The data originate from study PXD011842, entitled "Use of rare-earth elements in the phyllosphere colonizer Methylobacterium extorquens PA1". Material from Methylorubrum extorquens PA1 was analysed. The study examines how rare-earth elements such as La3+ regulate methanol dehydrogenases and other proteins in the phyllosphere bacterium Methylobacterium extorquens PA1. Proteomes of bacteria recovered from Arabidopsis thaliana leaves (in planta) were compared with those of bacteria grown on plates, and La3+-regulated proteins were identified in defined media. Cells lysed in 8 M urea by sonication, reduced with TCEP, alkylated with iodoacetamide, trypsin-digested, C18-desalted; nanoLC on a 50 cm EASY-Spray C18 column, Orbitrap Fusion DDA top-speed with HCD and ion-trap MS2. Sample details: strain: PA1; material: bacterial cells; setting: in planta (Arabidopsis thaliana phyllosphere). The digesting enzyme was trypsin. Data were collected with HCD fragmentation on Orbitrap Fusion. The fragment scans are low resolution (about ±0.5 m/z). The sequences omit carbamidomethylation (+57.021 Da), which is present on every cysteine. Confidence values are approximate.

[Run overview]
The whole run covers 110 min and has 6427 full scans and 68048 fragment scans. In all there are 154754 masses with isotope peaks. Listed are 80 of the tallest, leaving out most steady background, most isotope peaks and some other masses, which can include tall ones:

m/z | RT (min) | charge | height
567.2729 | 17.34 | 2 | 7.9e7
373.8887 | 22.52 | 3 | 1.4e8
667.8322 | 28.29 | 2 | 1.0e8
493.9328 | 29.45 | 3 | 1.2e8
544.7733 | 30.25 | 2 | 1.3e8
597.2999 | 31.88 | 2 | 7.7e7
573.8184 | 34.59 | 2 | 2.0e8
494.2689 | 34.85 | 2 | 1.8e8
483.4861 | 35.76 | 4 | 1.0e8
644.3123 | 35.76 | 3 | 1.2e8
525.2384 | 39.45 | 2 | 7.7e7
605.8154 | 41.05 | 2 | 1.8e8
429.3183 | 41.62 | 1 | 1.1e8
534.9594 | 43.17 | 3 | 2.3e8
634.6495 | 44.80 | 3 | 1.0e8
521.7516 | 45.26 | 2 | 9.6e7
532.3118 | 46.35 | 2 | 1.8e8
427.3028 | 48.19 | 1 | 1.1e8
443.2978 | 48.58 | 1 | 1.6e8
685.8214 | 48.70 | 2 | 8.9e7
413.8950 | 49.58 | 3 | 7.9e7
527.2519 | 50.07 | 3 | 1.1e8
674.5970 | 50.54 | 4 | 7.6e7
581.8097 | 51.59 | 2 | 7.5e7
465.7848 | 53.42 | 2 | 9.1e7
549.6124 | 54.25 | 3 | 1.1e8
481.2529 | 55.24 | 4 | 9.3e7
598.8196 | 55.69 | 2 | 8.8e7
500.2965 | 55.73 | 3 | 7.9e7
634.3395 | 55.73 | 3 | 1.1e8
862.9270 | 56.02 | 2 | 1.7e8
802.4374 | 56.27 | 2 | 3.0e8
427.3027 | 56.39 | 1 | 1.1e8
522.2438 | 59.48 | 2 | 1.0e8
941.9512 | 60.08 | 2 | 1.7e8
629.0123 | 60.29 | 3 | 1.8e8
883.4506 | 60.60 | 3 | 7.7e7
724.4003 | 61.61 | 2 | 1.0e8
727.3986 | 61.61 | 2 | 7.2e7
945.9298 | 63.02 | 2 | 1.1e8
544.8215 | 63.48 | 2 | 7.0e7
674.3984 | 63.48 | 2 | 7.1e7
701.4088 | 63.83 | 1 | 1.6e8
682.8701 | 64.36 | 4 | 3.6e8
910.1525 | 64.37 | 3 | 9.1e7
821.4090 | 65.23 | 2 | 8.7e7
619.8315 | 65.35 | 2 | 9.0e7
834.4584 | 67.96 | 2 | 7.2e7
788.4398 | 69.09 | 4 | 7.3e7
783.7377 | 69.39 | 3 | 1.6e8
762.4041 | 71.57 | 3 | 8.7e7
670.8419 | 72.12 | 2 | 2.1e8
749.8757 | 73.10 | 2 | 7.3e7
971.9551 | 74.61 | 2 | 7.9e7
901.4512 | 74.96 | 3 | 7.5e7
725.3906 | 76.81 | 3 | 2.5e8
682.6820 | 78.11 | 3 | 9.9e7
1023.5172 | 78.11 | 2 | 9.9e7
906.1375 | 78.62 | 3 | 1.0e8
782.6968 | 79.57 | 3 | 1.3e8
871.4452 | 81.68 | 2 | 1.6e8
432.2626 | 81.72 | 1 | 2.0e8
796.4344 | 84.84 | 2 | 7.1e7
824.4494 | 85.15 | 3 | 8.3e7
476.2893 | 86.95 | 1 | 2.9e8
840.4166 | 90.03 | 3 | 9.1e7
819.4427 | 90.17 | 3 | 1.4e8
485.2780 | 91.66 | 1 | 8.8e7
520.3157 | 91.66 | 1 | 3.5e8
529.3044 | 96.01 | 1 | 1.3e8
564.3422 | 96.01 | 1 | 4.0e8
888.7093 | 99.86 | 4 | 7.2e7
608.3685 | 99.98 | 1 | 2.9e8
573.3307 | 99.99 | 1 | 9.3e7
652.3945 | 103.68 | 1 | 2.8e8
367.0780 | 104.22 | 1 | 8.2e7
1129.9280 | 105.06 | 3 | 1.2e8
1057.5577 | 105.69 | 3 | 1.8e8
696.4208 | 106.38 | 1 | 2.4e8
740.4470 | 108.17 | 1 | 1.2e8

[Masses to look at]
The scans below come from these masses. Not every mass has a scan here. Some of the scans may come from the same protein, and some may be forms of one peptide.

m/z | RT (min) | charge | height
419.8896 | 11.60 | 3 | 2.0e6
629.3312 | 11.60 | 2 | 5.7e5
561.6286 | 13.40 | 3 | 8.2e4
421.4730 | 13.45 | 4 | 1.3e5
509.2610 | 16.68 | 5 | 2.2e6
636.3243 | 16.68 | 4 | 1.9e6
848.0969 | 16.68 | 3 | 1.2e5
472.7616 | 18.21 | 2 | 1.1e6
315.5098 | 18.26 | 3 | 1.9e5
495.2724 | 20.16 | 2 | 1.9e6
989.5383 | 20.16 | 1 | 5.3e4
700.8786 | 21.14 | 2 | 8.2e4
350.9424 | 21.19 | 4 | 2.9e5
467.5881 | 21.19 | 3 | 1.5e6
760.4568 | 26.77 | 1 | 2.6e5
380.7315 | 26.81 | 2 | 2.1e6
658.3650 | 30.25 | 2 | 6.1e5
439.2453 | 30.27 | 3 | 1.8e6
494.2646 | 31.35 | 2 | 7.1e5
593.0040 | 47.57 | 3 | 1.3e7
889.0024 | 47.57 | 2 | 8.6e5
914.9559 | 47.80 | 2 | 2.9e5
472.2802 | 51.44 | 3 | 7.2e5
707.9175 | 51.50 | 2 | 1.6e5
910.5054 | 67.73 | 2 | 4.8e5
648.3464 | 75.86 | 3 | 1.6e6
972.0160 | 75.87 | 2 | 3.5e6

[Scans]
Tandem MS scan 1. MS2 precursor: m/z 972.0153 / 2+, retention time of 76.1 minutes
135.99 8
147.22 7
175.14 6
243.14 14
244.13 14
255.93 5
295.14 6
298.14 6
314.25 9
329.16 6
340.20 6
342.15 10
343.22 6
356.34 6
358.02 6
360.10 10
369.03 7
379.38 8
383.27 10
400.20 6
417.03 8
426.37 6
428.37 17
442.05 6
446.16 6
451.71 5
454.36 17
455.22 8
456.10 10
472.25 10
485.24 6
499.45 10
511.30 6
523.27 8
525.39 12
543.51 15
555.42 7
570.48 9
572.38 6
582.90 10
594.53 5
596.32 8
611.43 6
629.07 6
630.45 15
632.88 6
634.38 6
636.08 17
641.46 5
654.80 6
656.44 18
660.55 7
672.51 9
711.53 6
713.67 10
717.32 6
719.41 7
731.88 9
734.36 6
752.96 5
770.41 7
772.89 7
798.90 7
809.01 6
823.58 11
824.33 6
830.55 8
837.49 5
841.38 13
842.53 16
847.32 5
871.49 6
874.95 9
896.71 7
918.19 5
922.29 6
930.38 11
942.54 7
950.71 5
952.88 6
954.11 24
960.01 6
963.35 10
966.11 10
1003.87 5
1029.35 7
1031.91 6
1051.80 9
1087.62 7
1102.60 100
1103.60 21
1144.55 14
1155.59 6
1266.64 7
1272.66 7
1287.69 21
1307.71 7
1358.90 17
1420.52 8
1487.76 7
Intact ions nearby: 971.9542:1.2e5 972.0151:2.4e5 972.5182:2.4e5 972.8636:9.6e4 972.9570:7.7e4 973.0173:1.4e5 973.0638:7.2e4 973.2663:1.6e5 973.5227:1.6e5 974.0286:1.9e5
Peptide: IASALEAGQPYPDALASLR (prob. 0.99)
Marked peaks:
- 1102.60: y10
- 1287.69: y12
- 1103.60: y10 isotope
- 656.44: b7
- 428.37: a5
- 1358.90: y13
- 842.53: y8
- 630.45: y6
- 841.38: b9
- 823.58: b9-H2O
- 963.35: p-H2O^2
- 1487.76: y14
- 343.22: b4
- 175.14: y1

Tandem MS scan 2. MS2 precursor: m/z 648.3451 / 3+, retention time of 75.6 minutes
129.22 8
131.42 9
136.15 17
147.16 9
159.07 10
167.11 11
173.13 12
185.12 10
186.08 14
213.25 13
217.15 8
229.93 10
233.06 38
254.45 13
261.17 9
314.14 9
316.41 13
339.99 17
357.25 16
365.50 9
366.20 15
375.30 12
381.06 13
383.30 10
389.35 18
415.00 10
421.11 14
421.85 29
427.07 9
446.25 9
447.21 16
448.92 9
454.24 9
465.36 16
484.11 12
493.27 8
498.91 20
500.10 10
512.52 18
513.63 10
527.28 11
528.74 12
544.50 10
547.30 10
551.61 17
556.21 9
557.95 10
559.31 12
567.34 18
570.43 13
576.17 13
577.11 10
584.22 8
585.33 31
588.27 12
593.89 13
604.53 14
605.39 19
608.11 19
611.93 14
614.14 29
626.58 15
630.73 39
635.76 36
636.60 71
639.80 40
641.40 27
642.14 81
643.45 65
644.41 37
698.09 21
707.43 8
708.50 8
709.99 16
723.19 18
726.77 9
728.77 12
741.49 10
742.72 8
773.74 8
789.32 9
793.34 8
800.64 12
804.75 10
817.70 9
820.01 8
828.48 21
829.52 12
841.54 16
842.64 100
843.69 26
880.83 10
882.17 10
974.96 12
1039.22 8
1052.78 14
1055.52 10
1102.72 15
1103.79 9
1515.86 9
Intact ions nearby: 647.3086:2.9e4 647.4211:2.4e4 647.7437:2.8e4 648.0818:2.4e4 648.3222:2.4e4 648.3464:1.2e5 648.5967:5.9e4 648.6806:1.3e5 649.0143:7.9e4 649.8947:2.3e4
Same neutral mass as scan 1, in a different charge state and at about the same time. The peaks in common include that scan's b9, y6, y8 and y10.
Peptide: IASALEAGQPYPDALASLR (prob. 0.99)
Marked peaks:
- 842.64: y8
- 630.73: y6
- 585.33: b6
- 843.69: y8 isotope
- 551.61: b11^2
- 136.15: Y immonium
- 841.54: b9
- 1102.72: y10
- 375.30: y3
- 559.31: y5
- 185.12: b2
- 1103.79: y10 isotope
- 446.25: y4

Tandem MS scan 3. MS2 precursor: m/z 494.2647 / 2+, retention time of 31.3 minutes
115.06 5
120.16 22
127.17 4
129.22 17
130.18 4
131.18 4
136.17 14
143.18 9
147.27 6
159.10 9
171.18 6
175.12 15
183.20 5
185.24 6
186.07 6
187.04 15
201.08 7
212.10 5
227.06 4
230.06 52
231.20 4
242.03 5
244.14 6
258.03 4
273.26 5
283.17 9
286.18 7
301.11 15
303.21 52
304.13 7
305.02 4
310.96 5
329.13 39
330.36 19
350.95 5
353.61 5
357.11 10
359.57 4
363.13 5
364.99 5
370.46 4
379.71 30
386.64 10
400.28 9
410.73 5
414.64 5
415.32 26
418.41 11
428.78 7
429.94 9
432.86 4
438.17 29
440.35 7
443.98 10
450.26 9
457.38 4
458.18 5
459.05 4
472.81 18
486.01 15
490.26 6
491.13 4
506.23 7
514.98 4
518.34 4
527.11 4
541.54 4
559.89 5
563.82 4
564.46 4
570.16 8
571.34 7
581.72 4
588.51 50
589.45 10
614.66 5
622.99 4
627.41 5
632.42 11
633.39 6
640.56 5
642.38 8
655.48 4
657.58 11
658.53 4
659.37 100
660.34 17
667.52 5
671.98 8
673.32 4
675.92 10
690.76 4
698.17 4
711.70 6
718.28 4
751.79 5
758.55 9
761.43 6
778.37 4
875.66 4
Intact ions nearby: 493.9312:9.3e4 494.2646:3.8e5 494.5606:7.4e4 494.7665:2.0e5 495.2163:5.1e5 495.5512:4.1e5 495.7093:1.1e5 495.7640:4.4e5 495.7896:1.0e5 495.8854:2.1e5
Peptide: (+43.01)-DAVAGLDKR (prob. 0.85)
Marked peaks:
- 659.37: y6
- 303.21: y2
- 230.06: b2
- 588.51: y5
- 329.13: b3
- 379.71: y7^2
- 415.32: y8^2
- 660.34: y6 isotope
- 175.12: y1
- 301.11: a3
- 589.45: y5 isotope
- 400.28: b4
- 758.55: y7
- 159.10: b1
- 642.38: y6-NH3
- 212.10: b2-H2O

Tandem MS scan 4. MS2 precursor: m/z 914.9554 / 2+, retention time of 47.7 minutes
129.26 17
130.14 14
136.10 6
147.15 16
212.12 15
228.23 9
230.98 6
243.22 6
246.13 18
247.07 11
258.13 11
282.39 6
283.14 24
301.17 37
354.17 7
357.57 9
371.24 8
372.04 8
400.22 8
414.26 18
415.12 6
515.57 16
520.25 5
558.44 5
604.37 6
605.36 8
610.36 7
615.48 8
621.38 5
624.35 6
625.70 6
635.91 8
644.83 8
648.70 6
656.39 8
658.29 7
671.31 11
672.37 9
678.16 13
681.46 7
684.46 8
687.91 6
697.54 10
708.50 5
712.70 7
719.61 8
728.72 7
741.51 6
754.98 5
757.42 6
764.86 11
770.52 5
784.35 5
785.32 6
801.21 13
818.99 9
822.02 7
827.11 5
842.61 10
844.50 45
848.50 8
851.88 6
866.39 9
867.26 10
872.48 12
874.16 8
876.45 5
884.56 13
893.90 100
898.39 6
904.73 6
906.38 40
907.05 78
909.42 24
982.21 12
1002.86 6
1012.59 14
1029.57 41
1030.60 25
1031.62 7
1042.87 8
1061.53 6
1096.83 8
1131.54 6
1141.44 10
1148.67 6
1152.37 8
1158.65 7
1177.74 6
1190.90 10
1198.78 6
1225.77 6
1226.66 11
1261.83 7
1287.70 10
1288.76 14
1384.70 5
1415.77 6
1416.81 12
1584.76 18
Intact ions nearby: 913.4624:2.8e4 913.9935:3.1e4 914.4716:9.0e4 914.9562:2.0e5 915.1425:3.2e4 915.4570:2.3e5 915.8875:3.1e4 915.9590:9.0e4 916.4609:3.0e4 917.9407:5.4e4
Peptide: (+43.01)-VSALQEEPGRDGTAEVK (prob. 0.90)
Marked peaks:
- 1029.57: y10
- 906.38: p-H2O^2
- 301.17: b3
- 1030.60: y10 isotope
- 283.14: b3-H2O
- 414.26: b4
- 246.13: y2
- 515.57: y10^2
- 147.15: y1
- 212.12: b2-H2O
- 1012.59: y10-NH3
- 764.86: y14^2
- 671.31: b6
- 1287.70: y12
- 228.23: y2-H2O
- 1158.65: y11
- 604.37: y6
- 415.12: b4 isotope
- 1415.77: y13
- 708.50: y13^2

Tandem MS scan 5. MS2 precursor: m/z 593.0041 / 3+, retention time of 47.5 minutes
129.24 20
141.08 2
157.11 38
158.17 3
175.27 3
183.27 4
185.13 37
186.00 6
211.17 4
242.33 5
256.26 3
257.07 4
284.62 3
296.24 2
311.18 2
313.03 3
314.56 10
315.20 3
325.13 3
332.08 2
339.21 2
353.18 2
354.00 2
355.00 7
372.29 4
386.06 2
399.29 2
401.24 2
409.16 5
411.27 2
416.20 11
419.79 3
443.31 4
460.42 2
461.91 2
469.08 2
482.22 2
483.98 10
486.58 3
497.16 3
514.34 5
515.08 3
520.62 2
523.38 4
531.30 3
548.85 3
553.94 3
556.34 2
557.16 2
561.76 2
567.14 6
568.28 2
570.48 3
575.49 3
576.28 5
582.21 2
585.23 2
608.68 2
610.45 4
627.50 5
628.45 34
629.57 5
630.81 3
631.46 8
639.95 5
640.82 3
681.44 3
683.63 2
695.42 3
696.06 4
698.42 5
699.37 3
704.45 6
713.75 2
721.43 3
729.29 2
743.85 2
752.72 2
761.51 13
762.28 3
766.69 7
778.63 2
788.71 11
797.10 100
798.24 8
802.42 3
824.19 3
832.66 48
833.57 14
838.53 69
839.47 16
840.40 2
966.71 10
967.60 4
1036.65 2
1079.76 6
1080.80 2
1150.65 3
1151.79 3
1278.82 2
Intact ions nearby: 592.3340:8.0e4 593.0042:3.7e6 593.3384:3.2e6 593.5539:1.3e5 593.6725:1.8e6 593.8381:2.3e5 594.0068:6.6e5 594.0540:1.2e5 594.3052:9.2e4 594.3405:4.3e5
Peptide: LAANEQALKPLPDAVAR (prob. 0.99)
Marked peaks:
- 797.10: y15^2
- 838.53: y8
- 832.66: y16^2
- 157.11: a2 or y1-H2O
- 185.13: b2
- 628.45: y6
- 839.47: y8 isotope
- 761.51: y14^2
- 416.20: y4
- 483.98: y9^2
- 314.56: b6^2 or y6^2
- 966.71: y9
- 1079.76: y10
- 639.95: y12^2
- 698.42: b7
- 627.50: b6
- 629.57: y6 isotope
- 967.60: y9 isotope
- 175.27: y1
- 256.26: b3
- 1150.65: y11
- 1080.80: y10 isotope
- 1278.82: y12
- 1036.65: b10

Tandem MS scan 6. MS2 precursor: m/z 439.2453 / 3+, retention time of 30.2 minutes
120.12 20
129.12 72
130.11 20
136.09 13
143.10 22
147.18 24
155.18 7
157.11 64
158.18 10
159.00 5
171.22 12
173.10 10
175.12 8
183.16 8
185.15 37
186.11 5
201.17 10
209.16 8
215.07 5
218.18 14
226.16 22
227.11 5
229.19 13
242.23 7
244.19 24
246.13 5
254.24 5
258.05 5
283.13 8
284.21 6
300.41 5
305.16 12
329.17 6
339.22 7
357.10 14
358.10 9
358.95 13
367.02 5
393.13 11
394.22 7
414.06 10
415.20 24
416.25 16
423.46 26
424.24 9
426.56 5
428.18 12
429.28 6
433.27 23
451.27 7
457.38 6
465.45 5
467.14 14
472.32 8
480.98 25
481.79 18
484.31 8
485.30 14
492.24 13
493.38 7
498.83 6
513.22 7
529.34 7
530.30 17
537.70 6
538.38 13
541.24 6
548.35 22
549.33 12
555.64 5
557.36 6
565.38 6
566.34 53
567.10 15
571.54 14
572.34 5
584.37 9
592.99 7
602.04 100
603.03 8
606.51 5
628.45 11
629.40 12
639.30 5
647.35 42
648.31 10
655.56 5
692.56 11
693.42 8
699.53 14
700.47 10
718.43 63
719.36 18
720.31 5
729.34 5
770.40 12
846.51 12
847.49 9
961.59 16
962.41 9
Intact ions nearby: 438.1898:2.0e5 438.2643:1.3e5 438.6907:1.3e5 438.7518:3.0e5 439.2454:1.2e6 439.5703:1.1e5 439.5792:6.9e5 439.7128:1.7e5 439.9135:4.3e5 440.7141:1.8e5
Peptide: IAGLDKAVDQSAK (prob. 0.99)
Marked peaks:
- 602.04: y12^2
- 129.12: y1-H2O
- 157.11: a2
- 718.43: y7
- 566.34: y11^2
- 647.35: y6
- 185.15: b2
- 147.18: y1
- 433.27: y4
- 548.35: y5
- 719.36: y7 isotope
- 530.30: y5-H2O
- 961.59: y9
- 218.18: y2
- 305.16: y3
- 846.51: y8
- 201.17: y2-NH3
- 648.31: y6 isotope
- 962.41: y9 isotope
- 242.23: b3

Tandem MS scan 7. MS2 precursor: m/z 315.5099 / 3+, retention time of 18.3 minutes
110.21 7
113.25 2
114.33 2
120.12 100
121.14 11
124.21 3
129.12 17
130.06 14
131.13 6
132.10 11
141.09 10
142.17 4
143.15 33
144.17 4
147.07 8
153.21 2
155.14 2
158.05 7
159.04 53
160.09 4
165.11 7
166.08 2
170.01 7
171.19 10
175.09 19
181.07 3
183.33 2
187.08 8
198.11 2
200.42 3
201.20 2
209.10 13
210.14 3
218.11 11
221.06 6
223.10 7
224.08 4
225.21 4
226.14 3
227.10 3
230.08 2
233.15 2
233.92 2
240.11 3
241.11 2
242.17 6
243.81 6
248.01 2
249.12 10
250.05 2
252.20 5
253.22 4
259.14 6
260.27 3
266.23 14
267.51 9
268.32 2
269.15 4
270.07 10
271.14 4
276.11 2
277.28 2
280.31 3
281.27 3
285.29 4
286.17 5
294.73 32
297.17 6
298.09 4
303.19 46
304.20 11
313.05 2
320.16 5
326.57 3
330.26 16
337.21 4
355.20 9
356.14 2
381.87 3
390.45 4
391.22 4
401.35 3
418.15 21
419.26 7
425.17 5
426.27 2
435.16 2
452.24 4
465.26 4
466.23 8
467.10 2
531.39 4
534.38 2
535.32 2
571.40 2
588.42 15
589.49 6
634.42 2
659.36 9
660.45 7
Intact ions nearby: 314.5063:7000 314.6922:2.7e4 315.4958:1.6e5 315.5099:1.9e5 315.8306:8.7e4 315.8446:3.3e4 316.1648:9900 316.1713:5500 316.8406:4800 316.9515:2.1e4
Relative to scan 3, the neutral mass is about 43.01 Da lighter. The peaks in common include that scan's y1, y2, y5 and y6. Shifted by that mass: scan 3's b2 to 187.08.
Peptide: DAVAGLDKR (prob. 0.99)
Marked peaks:
- 159.04: a2
- 303.19: y2
- 294.73: y5^2
- 418.15: y3
- 175.09: y1
- 330.26: y6^2
- 588.42: y5
- 266.23: y4^2
- 659.36: y6
- 187.08: b2
- 419.26: y3 isotope
- 589.49: y5 isotope
- 531.39: y4

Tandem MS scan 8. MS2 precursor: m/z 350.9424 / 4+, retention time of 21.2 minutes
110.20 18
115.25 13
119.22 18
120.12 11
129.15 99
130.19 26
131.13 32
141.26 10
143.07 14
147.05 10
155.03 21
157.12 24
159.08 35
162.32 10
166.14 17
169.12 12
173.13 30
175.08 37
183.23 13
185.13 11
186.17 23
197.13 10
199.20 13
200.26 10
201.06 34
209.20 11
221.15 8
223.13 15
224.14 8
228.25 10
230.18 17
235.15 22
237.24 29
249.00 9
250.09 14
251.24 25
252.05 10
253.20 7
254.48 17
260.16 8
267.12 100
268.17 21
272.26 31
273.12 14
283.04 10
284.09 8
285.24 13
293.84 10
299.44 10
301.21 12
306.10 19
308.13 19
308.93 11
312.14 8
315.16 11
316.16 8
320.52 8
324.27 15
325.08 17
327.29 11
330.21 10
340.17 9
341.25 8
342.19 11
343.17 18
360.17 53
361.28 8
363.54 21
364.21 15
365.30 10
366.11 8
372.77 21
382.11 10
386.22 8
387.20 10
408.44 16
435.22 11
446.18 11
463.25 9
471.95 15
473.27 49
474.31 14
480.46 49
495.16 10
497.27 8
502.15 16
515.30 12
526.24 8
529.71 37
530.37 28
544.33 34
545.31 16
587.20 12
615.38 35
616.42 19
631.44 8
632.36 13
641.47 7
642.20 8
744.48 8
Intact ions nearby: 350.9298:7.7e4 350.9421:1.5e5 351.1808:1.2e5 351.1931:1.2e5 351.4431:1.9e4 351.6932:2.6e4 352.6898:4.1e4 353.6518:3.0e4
Peptide: AKADEAAEAALGKR (prob. 0.99)
Marked peaks:
- 360.17: y3
- 473.27: y4
- 175.08: y1
- 615.38: y6
- 544.33: y5
- 157.12: y1-H2O
- 372.77: y7^2
- 616.42: y6 isotope
- 343.17: y3-NH3
- 545.31: y5 isotope
- 408.44: y8^2
- 474.31: y4 isotope
- 515.30: b5
- 342.19: y3-H2O
- 361.28: y3 isotope
- 744.48: y7
- 386.22: b4

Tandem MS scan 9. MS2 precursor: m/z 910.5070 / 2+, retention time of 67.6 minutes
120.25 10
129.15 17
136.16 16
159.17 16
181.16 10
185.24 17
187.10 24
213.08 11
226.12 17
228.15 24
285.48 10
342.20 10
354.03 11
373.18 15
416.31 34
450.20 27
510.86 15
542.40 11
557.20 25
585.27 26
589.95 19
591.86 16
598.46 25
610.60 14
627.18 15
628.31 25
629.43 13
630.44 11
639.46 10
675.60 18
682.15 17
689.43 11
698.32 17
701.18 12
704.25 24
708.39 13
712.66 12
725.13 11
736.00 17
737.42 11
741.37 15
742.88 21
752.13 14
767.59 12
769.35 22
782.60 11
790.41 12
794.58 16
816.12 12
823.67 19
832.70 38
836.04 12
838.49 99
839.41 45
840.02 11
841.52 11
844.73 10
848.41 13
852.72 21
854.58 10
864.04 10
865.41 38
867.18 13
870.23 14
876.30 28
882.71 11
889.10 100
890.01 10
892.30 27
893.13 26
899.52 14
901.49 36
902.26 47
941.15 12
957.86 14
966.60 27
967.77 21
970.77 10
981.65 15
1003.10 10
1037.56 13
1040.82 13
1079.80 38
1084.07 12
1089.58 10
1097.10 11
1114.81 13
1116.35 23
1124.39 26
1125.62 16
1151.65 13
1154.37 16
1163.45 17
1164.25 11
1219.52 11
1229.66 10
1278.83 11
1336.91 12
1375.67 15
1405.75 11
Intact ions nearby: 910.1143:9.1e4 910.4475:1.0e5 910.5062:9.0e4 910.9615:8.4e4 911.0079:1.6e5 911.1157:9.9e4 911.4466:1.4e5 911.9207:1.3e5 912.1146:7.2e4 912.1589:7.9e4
Relative to scan 5, the neutral mass is about 43.01 Da heavier. Shared peaks include that scan's y4, y6, y8, y9, y10, y12 and y16^2. Shifted by that mass: scan 5's b2 to 228.15.
Peptide: (+43.01)-LAANEQALKPLPDAVAR (prob. 0.80)
Marked peaks:
- 838.49: y8
- 839.41: y8 isotope
- 832.70: y16^2
- 1079.80: y10
- 901.49: p-H2O^2
- 416.31: y4
- 966.60: y9
- 628.31: y6
- 228.15: b2
- 967.77: y9 isotope
- 129.15: a1
- 741.37: b7 or y7
- 629.43: y6 isotope
- 542.40: b5
- 1278.83: y12

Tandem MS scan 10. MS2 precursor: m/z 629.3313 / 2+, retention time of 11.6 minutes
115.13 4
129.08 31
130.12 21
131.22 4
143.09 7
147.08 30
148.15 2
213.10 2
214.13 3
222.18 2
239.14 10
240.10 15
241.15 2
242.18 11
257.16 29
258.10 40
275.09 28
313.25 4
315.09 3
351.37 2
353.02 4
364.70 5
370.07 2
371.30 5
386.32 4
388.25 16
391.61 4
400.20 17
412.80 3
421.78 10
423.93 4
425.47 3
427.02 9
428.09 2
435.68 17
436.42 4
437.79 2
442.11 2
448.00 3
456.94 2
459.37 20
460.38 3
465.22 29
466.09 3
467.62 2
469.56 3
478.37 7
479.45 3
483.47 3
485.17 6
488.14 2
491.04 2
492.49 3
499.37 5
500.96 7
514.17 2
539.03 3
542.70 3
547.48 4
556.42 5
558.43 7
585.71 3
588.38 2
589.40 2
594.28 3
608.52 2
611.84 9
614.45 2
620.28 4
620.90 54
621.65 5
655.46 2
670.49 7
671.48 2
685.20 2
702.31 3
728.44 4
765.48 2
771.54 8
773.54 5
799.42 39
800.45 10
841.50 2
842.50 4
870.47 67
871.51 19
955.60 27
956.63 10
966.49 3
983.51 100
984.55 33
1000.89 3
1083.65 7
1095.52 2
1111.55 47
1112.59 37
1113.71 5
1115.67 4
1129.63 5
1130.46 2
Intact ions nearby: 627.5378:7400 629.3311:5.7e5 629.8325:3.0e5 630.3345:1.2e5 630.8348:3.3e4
Peptide: AAADRANEALQK (prob. 0.99)
Marked peaks:
- 983.51: b10
- 870.47: b9
- 1111.55: b11
- 799.42: b8
- 1112.59: b11 isotope
- 984.55: b10 isotope
- 129.08: y1-H2O
- 147.08: y1
- 257.16: y2-H2O
- 465.22: y8^2
- 275.09: y2
- 955.60: a10
- 459.37: y4
- 871.51: b9 isotope
- 400.20: b8^2
- 435.68: b9^2
- 388.25: y3
- 800.45: b8 isotope
- 143.09: b2
- 485.17: b5
- 371.30: y3-NH3
- 1115.67: y10
- 115.13: a2
- 460.38: y4 isotope
- 702.31: y6
- 214.13: b3
- 966.49: b10-NH3
- 588.38: y5

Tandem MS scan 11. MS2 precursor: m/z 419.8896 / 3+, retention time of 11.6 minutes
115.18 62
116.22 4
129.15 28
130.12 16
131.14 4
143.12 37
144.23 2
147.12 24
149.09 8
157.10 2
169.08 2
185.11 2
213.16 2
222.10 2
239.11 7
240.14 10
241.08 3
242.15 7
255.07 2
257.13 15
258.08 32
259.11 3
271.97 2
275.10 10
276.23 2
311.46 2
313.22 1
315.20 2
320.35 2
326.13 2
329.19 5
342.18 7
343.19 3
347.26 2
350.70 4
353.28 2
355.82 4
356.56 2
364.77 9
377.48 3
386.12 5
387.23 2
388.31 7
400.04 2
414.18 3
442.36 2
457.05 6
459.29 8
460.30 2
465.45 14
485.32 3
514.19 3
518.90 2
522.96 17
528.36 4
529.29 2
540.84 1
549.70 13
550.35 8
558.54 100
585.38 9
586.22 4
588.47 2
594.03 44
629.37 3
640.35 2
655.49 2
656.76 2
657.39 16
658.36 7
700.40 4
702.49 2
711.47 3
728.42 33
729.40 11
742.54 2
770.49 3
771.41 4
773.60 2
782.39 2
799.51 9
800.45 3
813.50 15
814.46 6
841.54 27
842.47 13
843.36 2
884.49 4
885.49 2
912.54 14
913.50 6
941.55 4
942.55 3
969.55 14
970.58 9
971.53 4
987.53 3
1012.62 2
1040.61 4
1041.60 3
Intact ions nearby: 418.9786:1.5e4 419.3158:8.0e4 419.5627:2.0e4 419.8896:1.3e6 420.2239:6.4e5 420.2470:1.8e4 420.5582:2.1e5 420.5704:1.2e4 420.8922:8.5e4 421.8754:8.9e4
The same neutral mass as scan 10, in a different charge state and at about the same time. The peaks in common include scan 10's b5, b8, y1, y2, y3, y4, y5 and y8^2.
Peptide: AAADRANEALQK (prob. 0.99)
Marked peaks:
- 558.54: y10^2
- 115.18: a2
- 594.03: y11^2
- 143.12: b2
- 258.08: y2-NH3
- 129.15: y1-H2O
- 147.12: y1
- 522.96: y9^2
- 257.13: y2-H2O
- 465.45: y8^2
- 912.54: y8-NH3
- 275.10: y2
- 799.51: b8
- 459.29: y4
- 388.31: y3
- 913.50: y8-NH3 isotope
- 329.19: b4
- 800.45: b8 isotope
- 485.32: b5
- 588.47: y5
- 460.30: y4 isotope

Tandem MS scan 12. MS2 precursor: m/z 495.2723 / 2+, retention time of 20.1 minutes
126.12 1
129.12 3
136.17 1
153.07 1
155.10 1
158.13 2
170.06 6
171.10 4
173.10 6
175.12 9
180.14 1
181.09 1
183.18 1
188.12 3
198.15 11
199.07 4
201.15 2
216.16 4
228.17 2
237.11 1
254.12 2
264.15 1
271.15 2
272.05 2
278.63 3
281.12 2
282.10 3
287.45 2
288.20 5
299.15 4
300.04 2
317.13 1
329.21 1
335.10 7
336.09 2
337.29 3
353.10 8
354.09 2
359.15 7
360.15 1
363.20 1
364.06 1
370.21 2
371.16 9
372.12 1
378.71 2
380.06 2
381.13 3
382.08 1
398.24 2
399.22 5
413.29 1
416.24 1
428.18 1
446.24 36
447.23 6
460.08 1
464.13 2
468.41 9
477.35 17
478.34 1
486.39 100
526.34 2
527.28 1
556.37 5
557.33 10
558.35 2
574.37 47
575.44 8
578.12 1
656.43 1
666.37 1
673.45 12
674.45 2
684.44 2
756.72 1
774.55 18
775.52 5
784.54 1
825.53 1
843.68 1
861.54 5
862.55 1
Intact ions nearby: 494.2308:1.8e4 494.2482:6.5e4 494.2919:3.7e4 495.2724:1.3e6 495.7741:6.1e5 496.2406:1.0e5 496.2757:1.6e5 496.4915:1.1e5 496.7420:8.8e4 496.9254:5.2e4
Peptide: QSTVQSALR (prob. 0.99)
Marked peaks:
- 486.39: p-H2O^2
- 574.37: y5
- 446.24: y4
- 774.55: y7
- 673.45: y6
- 198.15: b2-H2O
- 557.33: y5-NH3
- 175.12: y1
- 575.44: y5 isotope
- 359.15: y3
- 447.23: y4 isotope
- 399.22: b4-NH3
- 556.37: y5-H2O
- 775.52: y7 isotope
- 861.54: y8
- 288.20: y2
- 216.16: b2
- 299.15: b3-H2O
- 188.12: a2
- 337.29: y6^2
- 684.44: b7-H2O
- 398.24: b4-H2O
- 558.35: y5-NH3 isotope
- 674.45: y6 isotope
- 360.15: y3 isotope
- 862.55: y8 isotope

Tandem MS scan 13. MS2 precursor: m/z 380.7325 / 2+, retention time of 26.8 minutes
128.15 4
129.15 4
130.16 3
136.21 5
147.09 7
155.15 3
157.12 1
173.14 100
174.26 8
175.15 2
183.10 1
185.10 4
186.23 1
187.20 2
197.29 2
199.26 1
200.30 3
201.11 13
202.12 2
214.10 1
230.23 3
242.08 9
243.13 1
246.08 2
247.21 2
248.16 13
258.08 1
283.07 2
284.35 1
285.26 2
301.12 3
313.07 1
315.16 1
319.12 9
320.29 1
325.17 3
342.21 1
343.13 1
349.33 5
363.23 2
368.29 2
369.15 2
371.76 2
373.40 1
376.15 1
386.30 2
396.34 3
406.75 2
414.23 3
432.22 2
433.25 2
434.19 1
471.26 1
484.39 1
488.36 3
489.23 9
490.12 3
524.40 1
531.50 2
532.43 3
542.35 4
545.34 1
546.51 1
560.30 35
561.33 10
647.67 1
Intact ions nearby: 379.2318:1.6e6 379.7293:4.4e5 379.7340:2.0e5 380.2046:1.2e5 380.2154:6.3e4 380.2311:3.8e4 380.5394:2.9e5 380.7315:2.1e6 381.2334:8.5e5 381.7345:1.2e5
Peptide: SLAGLATK (prob. 0.99)
Marked peaks:
- 173.14: a2
- 560.30: y6
- 201.11: b2
- 248.16: y2
- 561.33: y6 isotope
- 489.23: y5
- 319.12: y3
- 147.09: y1
- 129.15: y1-H2O
- 542.35: y6-H2O
- 490.12: y5 isotope

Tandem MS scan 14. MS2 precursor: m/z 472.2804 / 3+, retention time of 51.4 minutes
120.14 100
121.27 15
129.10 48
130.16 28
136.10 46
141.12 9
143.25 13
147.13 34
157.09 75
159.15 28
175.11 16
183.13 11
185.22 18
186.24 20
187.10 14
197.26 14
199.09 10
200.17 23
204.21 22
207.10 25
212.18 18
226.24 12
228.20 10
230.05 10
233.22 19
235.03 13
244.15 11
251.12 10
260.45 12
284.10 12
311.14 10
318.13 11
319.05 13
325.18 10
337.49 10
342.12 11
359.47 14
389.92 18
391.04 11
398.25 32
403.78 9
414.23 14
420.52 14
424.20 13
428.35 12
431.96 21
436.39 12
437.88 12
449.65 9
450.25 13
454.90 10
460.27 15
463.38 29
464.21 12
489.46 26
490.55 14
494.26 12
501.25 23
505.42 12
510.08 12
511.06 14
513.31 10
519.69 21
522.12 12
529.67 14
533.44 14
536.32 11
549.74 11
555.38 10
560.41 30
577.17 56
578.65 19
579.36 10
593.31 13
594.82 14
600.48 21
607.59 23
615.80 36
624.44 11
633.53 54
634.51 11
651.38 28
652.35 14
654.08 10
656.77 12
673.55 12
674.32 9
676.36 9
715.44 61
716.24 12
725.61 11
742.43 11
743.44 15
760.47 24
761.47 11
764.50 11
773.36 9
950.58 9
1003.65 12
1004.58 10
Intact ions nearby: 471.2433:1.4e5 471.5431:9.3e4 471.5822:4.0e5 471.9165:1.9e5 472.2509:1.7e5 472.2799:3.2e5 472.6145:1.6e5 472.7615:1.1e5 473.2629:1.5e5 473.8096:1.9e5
Compared with scan 13, the neutral mass is about 654.37 Da heavier. Recurring here: that scan's y1, y5 and y6.
Peptide: LANLDKSLAGLATK (prob. 0.99)
Marked peaks:
- 157.09: a2
- 129.10: y1-H2O
- 615.80: y12^2
- 147.13: y1
- 560.41: y6
- 651.38: y13^2
- 489.46: y5
- 760.47: y8
- 185.22: b2
- 673.55: y7
- 428.35: b8^2
- 1003.65: y10
- 742.43: b7
- 761.47: y8 isotope
- 337.49: y7^2

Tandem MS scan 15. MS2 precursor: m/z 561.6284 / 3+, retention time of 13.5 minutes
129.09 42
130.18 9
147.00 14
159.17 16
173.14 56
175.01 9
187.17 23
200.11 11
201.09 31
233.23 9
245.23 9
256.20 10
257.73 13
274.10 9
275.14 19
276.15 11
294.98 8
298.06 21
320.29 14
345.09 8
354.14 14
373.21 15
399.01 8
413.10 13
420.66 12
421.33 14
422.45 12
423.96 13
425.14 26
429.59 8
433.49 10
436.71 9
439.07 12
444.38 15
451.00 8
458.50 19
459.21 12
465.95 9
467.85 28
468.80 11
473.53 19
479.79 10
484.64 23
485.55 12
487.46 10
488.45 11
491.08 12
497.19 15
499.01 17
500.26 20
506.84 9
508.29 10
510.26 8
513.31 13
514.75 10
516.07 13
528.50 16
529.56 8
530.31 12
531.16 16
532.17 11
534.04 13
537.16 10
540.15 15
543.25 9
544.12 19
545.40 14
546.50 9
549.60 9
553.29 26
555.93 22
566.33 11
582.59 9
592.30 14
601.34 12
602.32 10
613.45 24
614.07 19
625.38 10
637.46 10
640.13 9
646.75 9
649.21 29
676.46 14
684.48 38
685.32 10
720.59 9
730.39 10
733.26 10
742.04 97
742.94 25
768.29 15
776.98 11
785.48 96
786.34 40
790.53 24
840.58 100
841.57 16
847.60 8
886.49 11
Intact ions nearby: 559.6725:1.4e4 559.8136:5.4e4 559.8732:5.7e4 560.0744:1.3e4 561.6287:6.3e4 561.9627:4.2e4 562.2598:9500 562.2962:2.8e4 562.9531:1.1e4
Peptide: LSDAADAAKPGAKPDAGK (prob. 0.99)
Marked peaks:
- 840.58: y9
- 742.04: y16^2
- 785.48: y17^2
- 173.14: a2
- 129.09: y1-H2O
- 684.48: y15^2
- 201.09: b2
- 613.45: y13^2
- 275.14: y3
- 841.57: y9 isotope
- 147.00: y1
- 420.66: y9^2

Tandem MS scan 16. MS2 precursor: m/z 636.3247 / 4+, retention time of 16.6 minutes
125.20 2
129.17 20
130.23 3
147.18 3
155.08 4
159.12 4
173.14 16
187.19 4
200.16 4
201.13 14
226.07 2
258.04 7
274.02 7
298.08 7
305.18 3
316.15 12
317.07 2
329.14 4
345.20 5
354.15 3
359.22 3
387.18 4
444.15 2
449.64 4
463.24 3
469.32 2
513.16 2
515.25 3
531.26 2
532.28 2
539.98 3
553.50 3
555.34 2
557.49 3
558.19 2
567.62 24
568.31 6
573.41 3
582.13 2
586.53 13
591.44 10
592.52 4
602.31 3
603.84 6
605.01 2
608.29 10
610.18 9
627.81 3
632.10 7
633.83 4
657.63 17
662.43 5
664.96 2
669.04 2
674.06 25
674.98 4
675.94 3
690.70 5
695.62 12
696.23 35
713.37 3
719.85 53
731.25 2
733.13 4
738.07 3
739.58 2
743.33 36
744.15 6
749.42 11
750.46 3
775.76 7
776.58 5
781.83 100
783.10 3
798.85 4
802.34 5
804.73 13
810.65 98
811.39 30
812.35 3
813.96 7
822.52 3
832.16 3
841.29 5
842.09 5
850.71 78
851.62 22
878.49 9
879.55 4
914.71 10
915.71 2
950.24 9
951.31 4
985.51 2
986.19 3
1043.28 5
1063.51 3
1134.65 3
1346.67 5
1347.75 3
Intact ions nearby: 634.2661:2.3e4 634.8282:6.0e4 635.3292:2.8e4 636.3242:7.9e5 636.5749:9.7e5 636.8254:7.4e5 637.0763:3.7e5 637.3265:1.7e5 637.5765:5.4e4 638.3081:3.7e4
Against scan 15, this peptide measures about 859.41 Da heavier. The peaks in common include that scan's b2 and y1. Shifted by that mass, divided by the ion's charge: scan 15's y3 to 1134.65 (y13 here), y9^2 to 850.71 (y19^2 here).
Peptide: LSDAADAAKPGAKPDAGKESAGASASAK (prob. 0.99)
Marked peaks:
- 781.83: y26^3
- 810.65: y27^3
- 850.71: y19^2
- 719.85: y24^3
- 743.33: y25^3
- 674.06: y15^2
- 567.62: y19^3 or y13^2
- 129.17: y1-H2O
- 657.63: y22^3
- 173.14: a2
- 201.13: b2
- 804.73: y27-H2O^3 or y27-NH3^3
- 316.15: b3
- 749.42: y9
- 591.44: y7
- 914.71: y20^2
- 950.24: y21^2
- 878.49: y10
- 610.18: y20^3
- 662.43: y8
- 1346.67: y15
- 387.18: b4
- 200.16: y2-H2O
- 879.55: y10 isotope
- 592.52: y7 isotope
- 1134.65: y13
- 463.24: y5
- 1063.51: y12
- 305.18: y3
- 750.46: y9 isotope
- 147.18: y1
- 1347.75: y15 isotope
- 985.51: y22^2

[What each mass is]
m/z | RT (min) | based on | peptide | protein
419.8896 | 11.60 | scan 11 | AAADRANEALQK | Translation initiation factor 2 (A0A2N9AXV3)
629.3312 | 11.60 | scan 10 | AAADRANEALQK | Translation initiation factor 2 (A0A2N9AXV3)
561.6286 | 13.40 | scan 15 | LSDAADAAKPGAKPDAGK | Translation initiation factor 2 (A0A2N9AXV3)
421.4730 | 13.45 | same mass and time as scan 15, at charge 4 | LSDAADAAKPGAKPDAGK | Translation initiation factor 2 (A0A2N9AXV3)
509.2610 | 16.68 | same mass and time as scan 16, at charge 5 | LSDAADAAKPGAKPDAGKESAGASASAK | Translation initiation factor 2 (A0A2N9AXV3)
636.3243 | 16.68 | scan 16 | LSDAADAAKPGAKPDAGKESAGASASAK | Translation initiation factor 2 (A0A2N9AXV3)
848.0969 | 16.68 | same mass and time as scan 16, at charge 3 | LSDAADAAKPGAKPDAGKESAGASASAK | Translation initiation factor 2 (A0A2N9AXV3)
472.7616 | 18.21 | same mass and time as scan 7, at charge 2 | DAVAGLDKR | Translation initiation factor 2 (A0A2N9AXV3)
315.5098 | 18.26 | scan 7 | DAVAGLDKR | Translation initiation factor 2 (A0A2N9AXV3)
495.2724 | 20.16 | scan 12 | QSTVQSALR | Translation initiation factor 2 (A0A2N9AXV3)
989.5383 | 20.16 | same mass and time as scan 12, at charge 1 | QSTVQSALR | Translation initiation factor 2 (A0A2N9AXV3)
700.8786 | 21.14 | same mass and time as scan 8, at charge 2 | AKADEAAEAALGKR | Translation initiation factor 2 (A0A2N9AXV3)
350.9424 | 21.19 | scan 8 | AKADEAAEAALGKR | Translation initiation factor 2 (A0A2N9AXV3)
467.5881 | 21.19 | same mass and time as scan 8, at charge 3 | AKADEAAEAALGKR | Translation initiation factor 2 (A0A2N9AXV3)
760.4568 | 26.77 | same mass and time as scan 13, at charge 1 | SLAGLATK | Translation initiation factor 2 (A0A2N9AXV3)
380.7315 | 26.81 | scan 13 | SLAGLATK | Translation initiation factor 2 (A0A2N9AXV3)
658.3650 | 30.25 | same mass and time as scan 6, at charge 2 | IAGLDKAVDQSAK | Translation initiation factor 2 (A0A2N9AXV3)
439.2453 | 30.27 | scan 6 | IAGLDKAVDQSAK | Translation initiation factor 2 (A0A2N9AXV3)
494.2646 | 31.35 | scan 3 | (+43.01)-DAVAGLDKR | Translation initiation factor 2 (A0A2N9AXV3)
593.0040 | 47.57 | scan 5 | LAANEQALKPLPDAVAR | Translation initiation factor 2 (A0A2N9AXV3)
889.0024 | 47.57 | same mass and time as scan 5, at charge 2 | LAANEQALKPLPDAVAR | Translation initiation factor 2 (A0A2N9AXV3)
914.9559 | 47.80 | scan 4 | (+43.01)-VSALQEEPGRDGTAEVK | Translation initiation factor 2 (A0A2N9AXV3)
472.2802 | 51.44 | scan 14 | LANLDKSLAGLATK | Translation initiation factor 2 (A0A2N9AXV3)
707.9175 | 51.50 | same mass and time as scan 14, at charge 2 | LANLDKSLAGLATK | Translation initiation factor 2 (A0A2N9AXV3)
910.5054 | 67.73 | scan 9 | (+43.01)-LAANEQALKPLPDAVAR (uncertain) | Translation initiation factor 2 (A0A2N9AXV3), if the peptide is right
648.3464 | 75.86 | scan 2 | IASALEAGQPYPDALASLR | Translation initiation factor 2 (A0A2N9AXV3)
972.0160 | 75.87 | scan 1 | IASALEAGQPYPDALASLR | Translation initiation factor 2 (A0A2N9AXV3)

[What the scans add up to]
- Scans 1, 2, 3, 4, 5, 6, 7, 8, 10, 11, 12, 13, 14, 15 and 16: 12 peptides of Translation initiation factor 2 (TK0001_5588, A0A2N9AXV3, Methylorubrum extorquens). These scans cover residues 260-287, 341-380, 387-398, 433-449, 496-509, 564-585 and 592-610 of its 763 residues. Scan 9 may belong here too.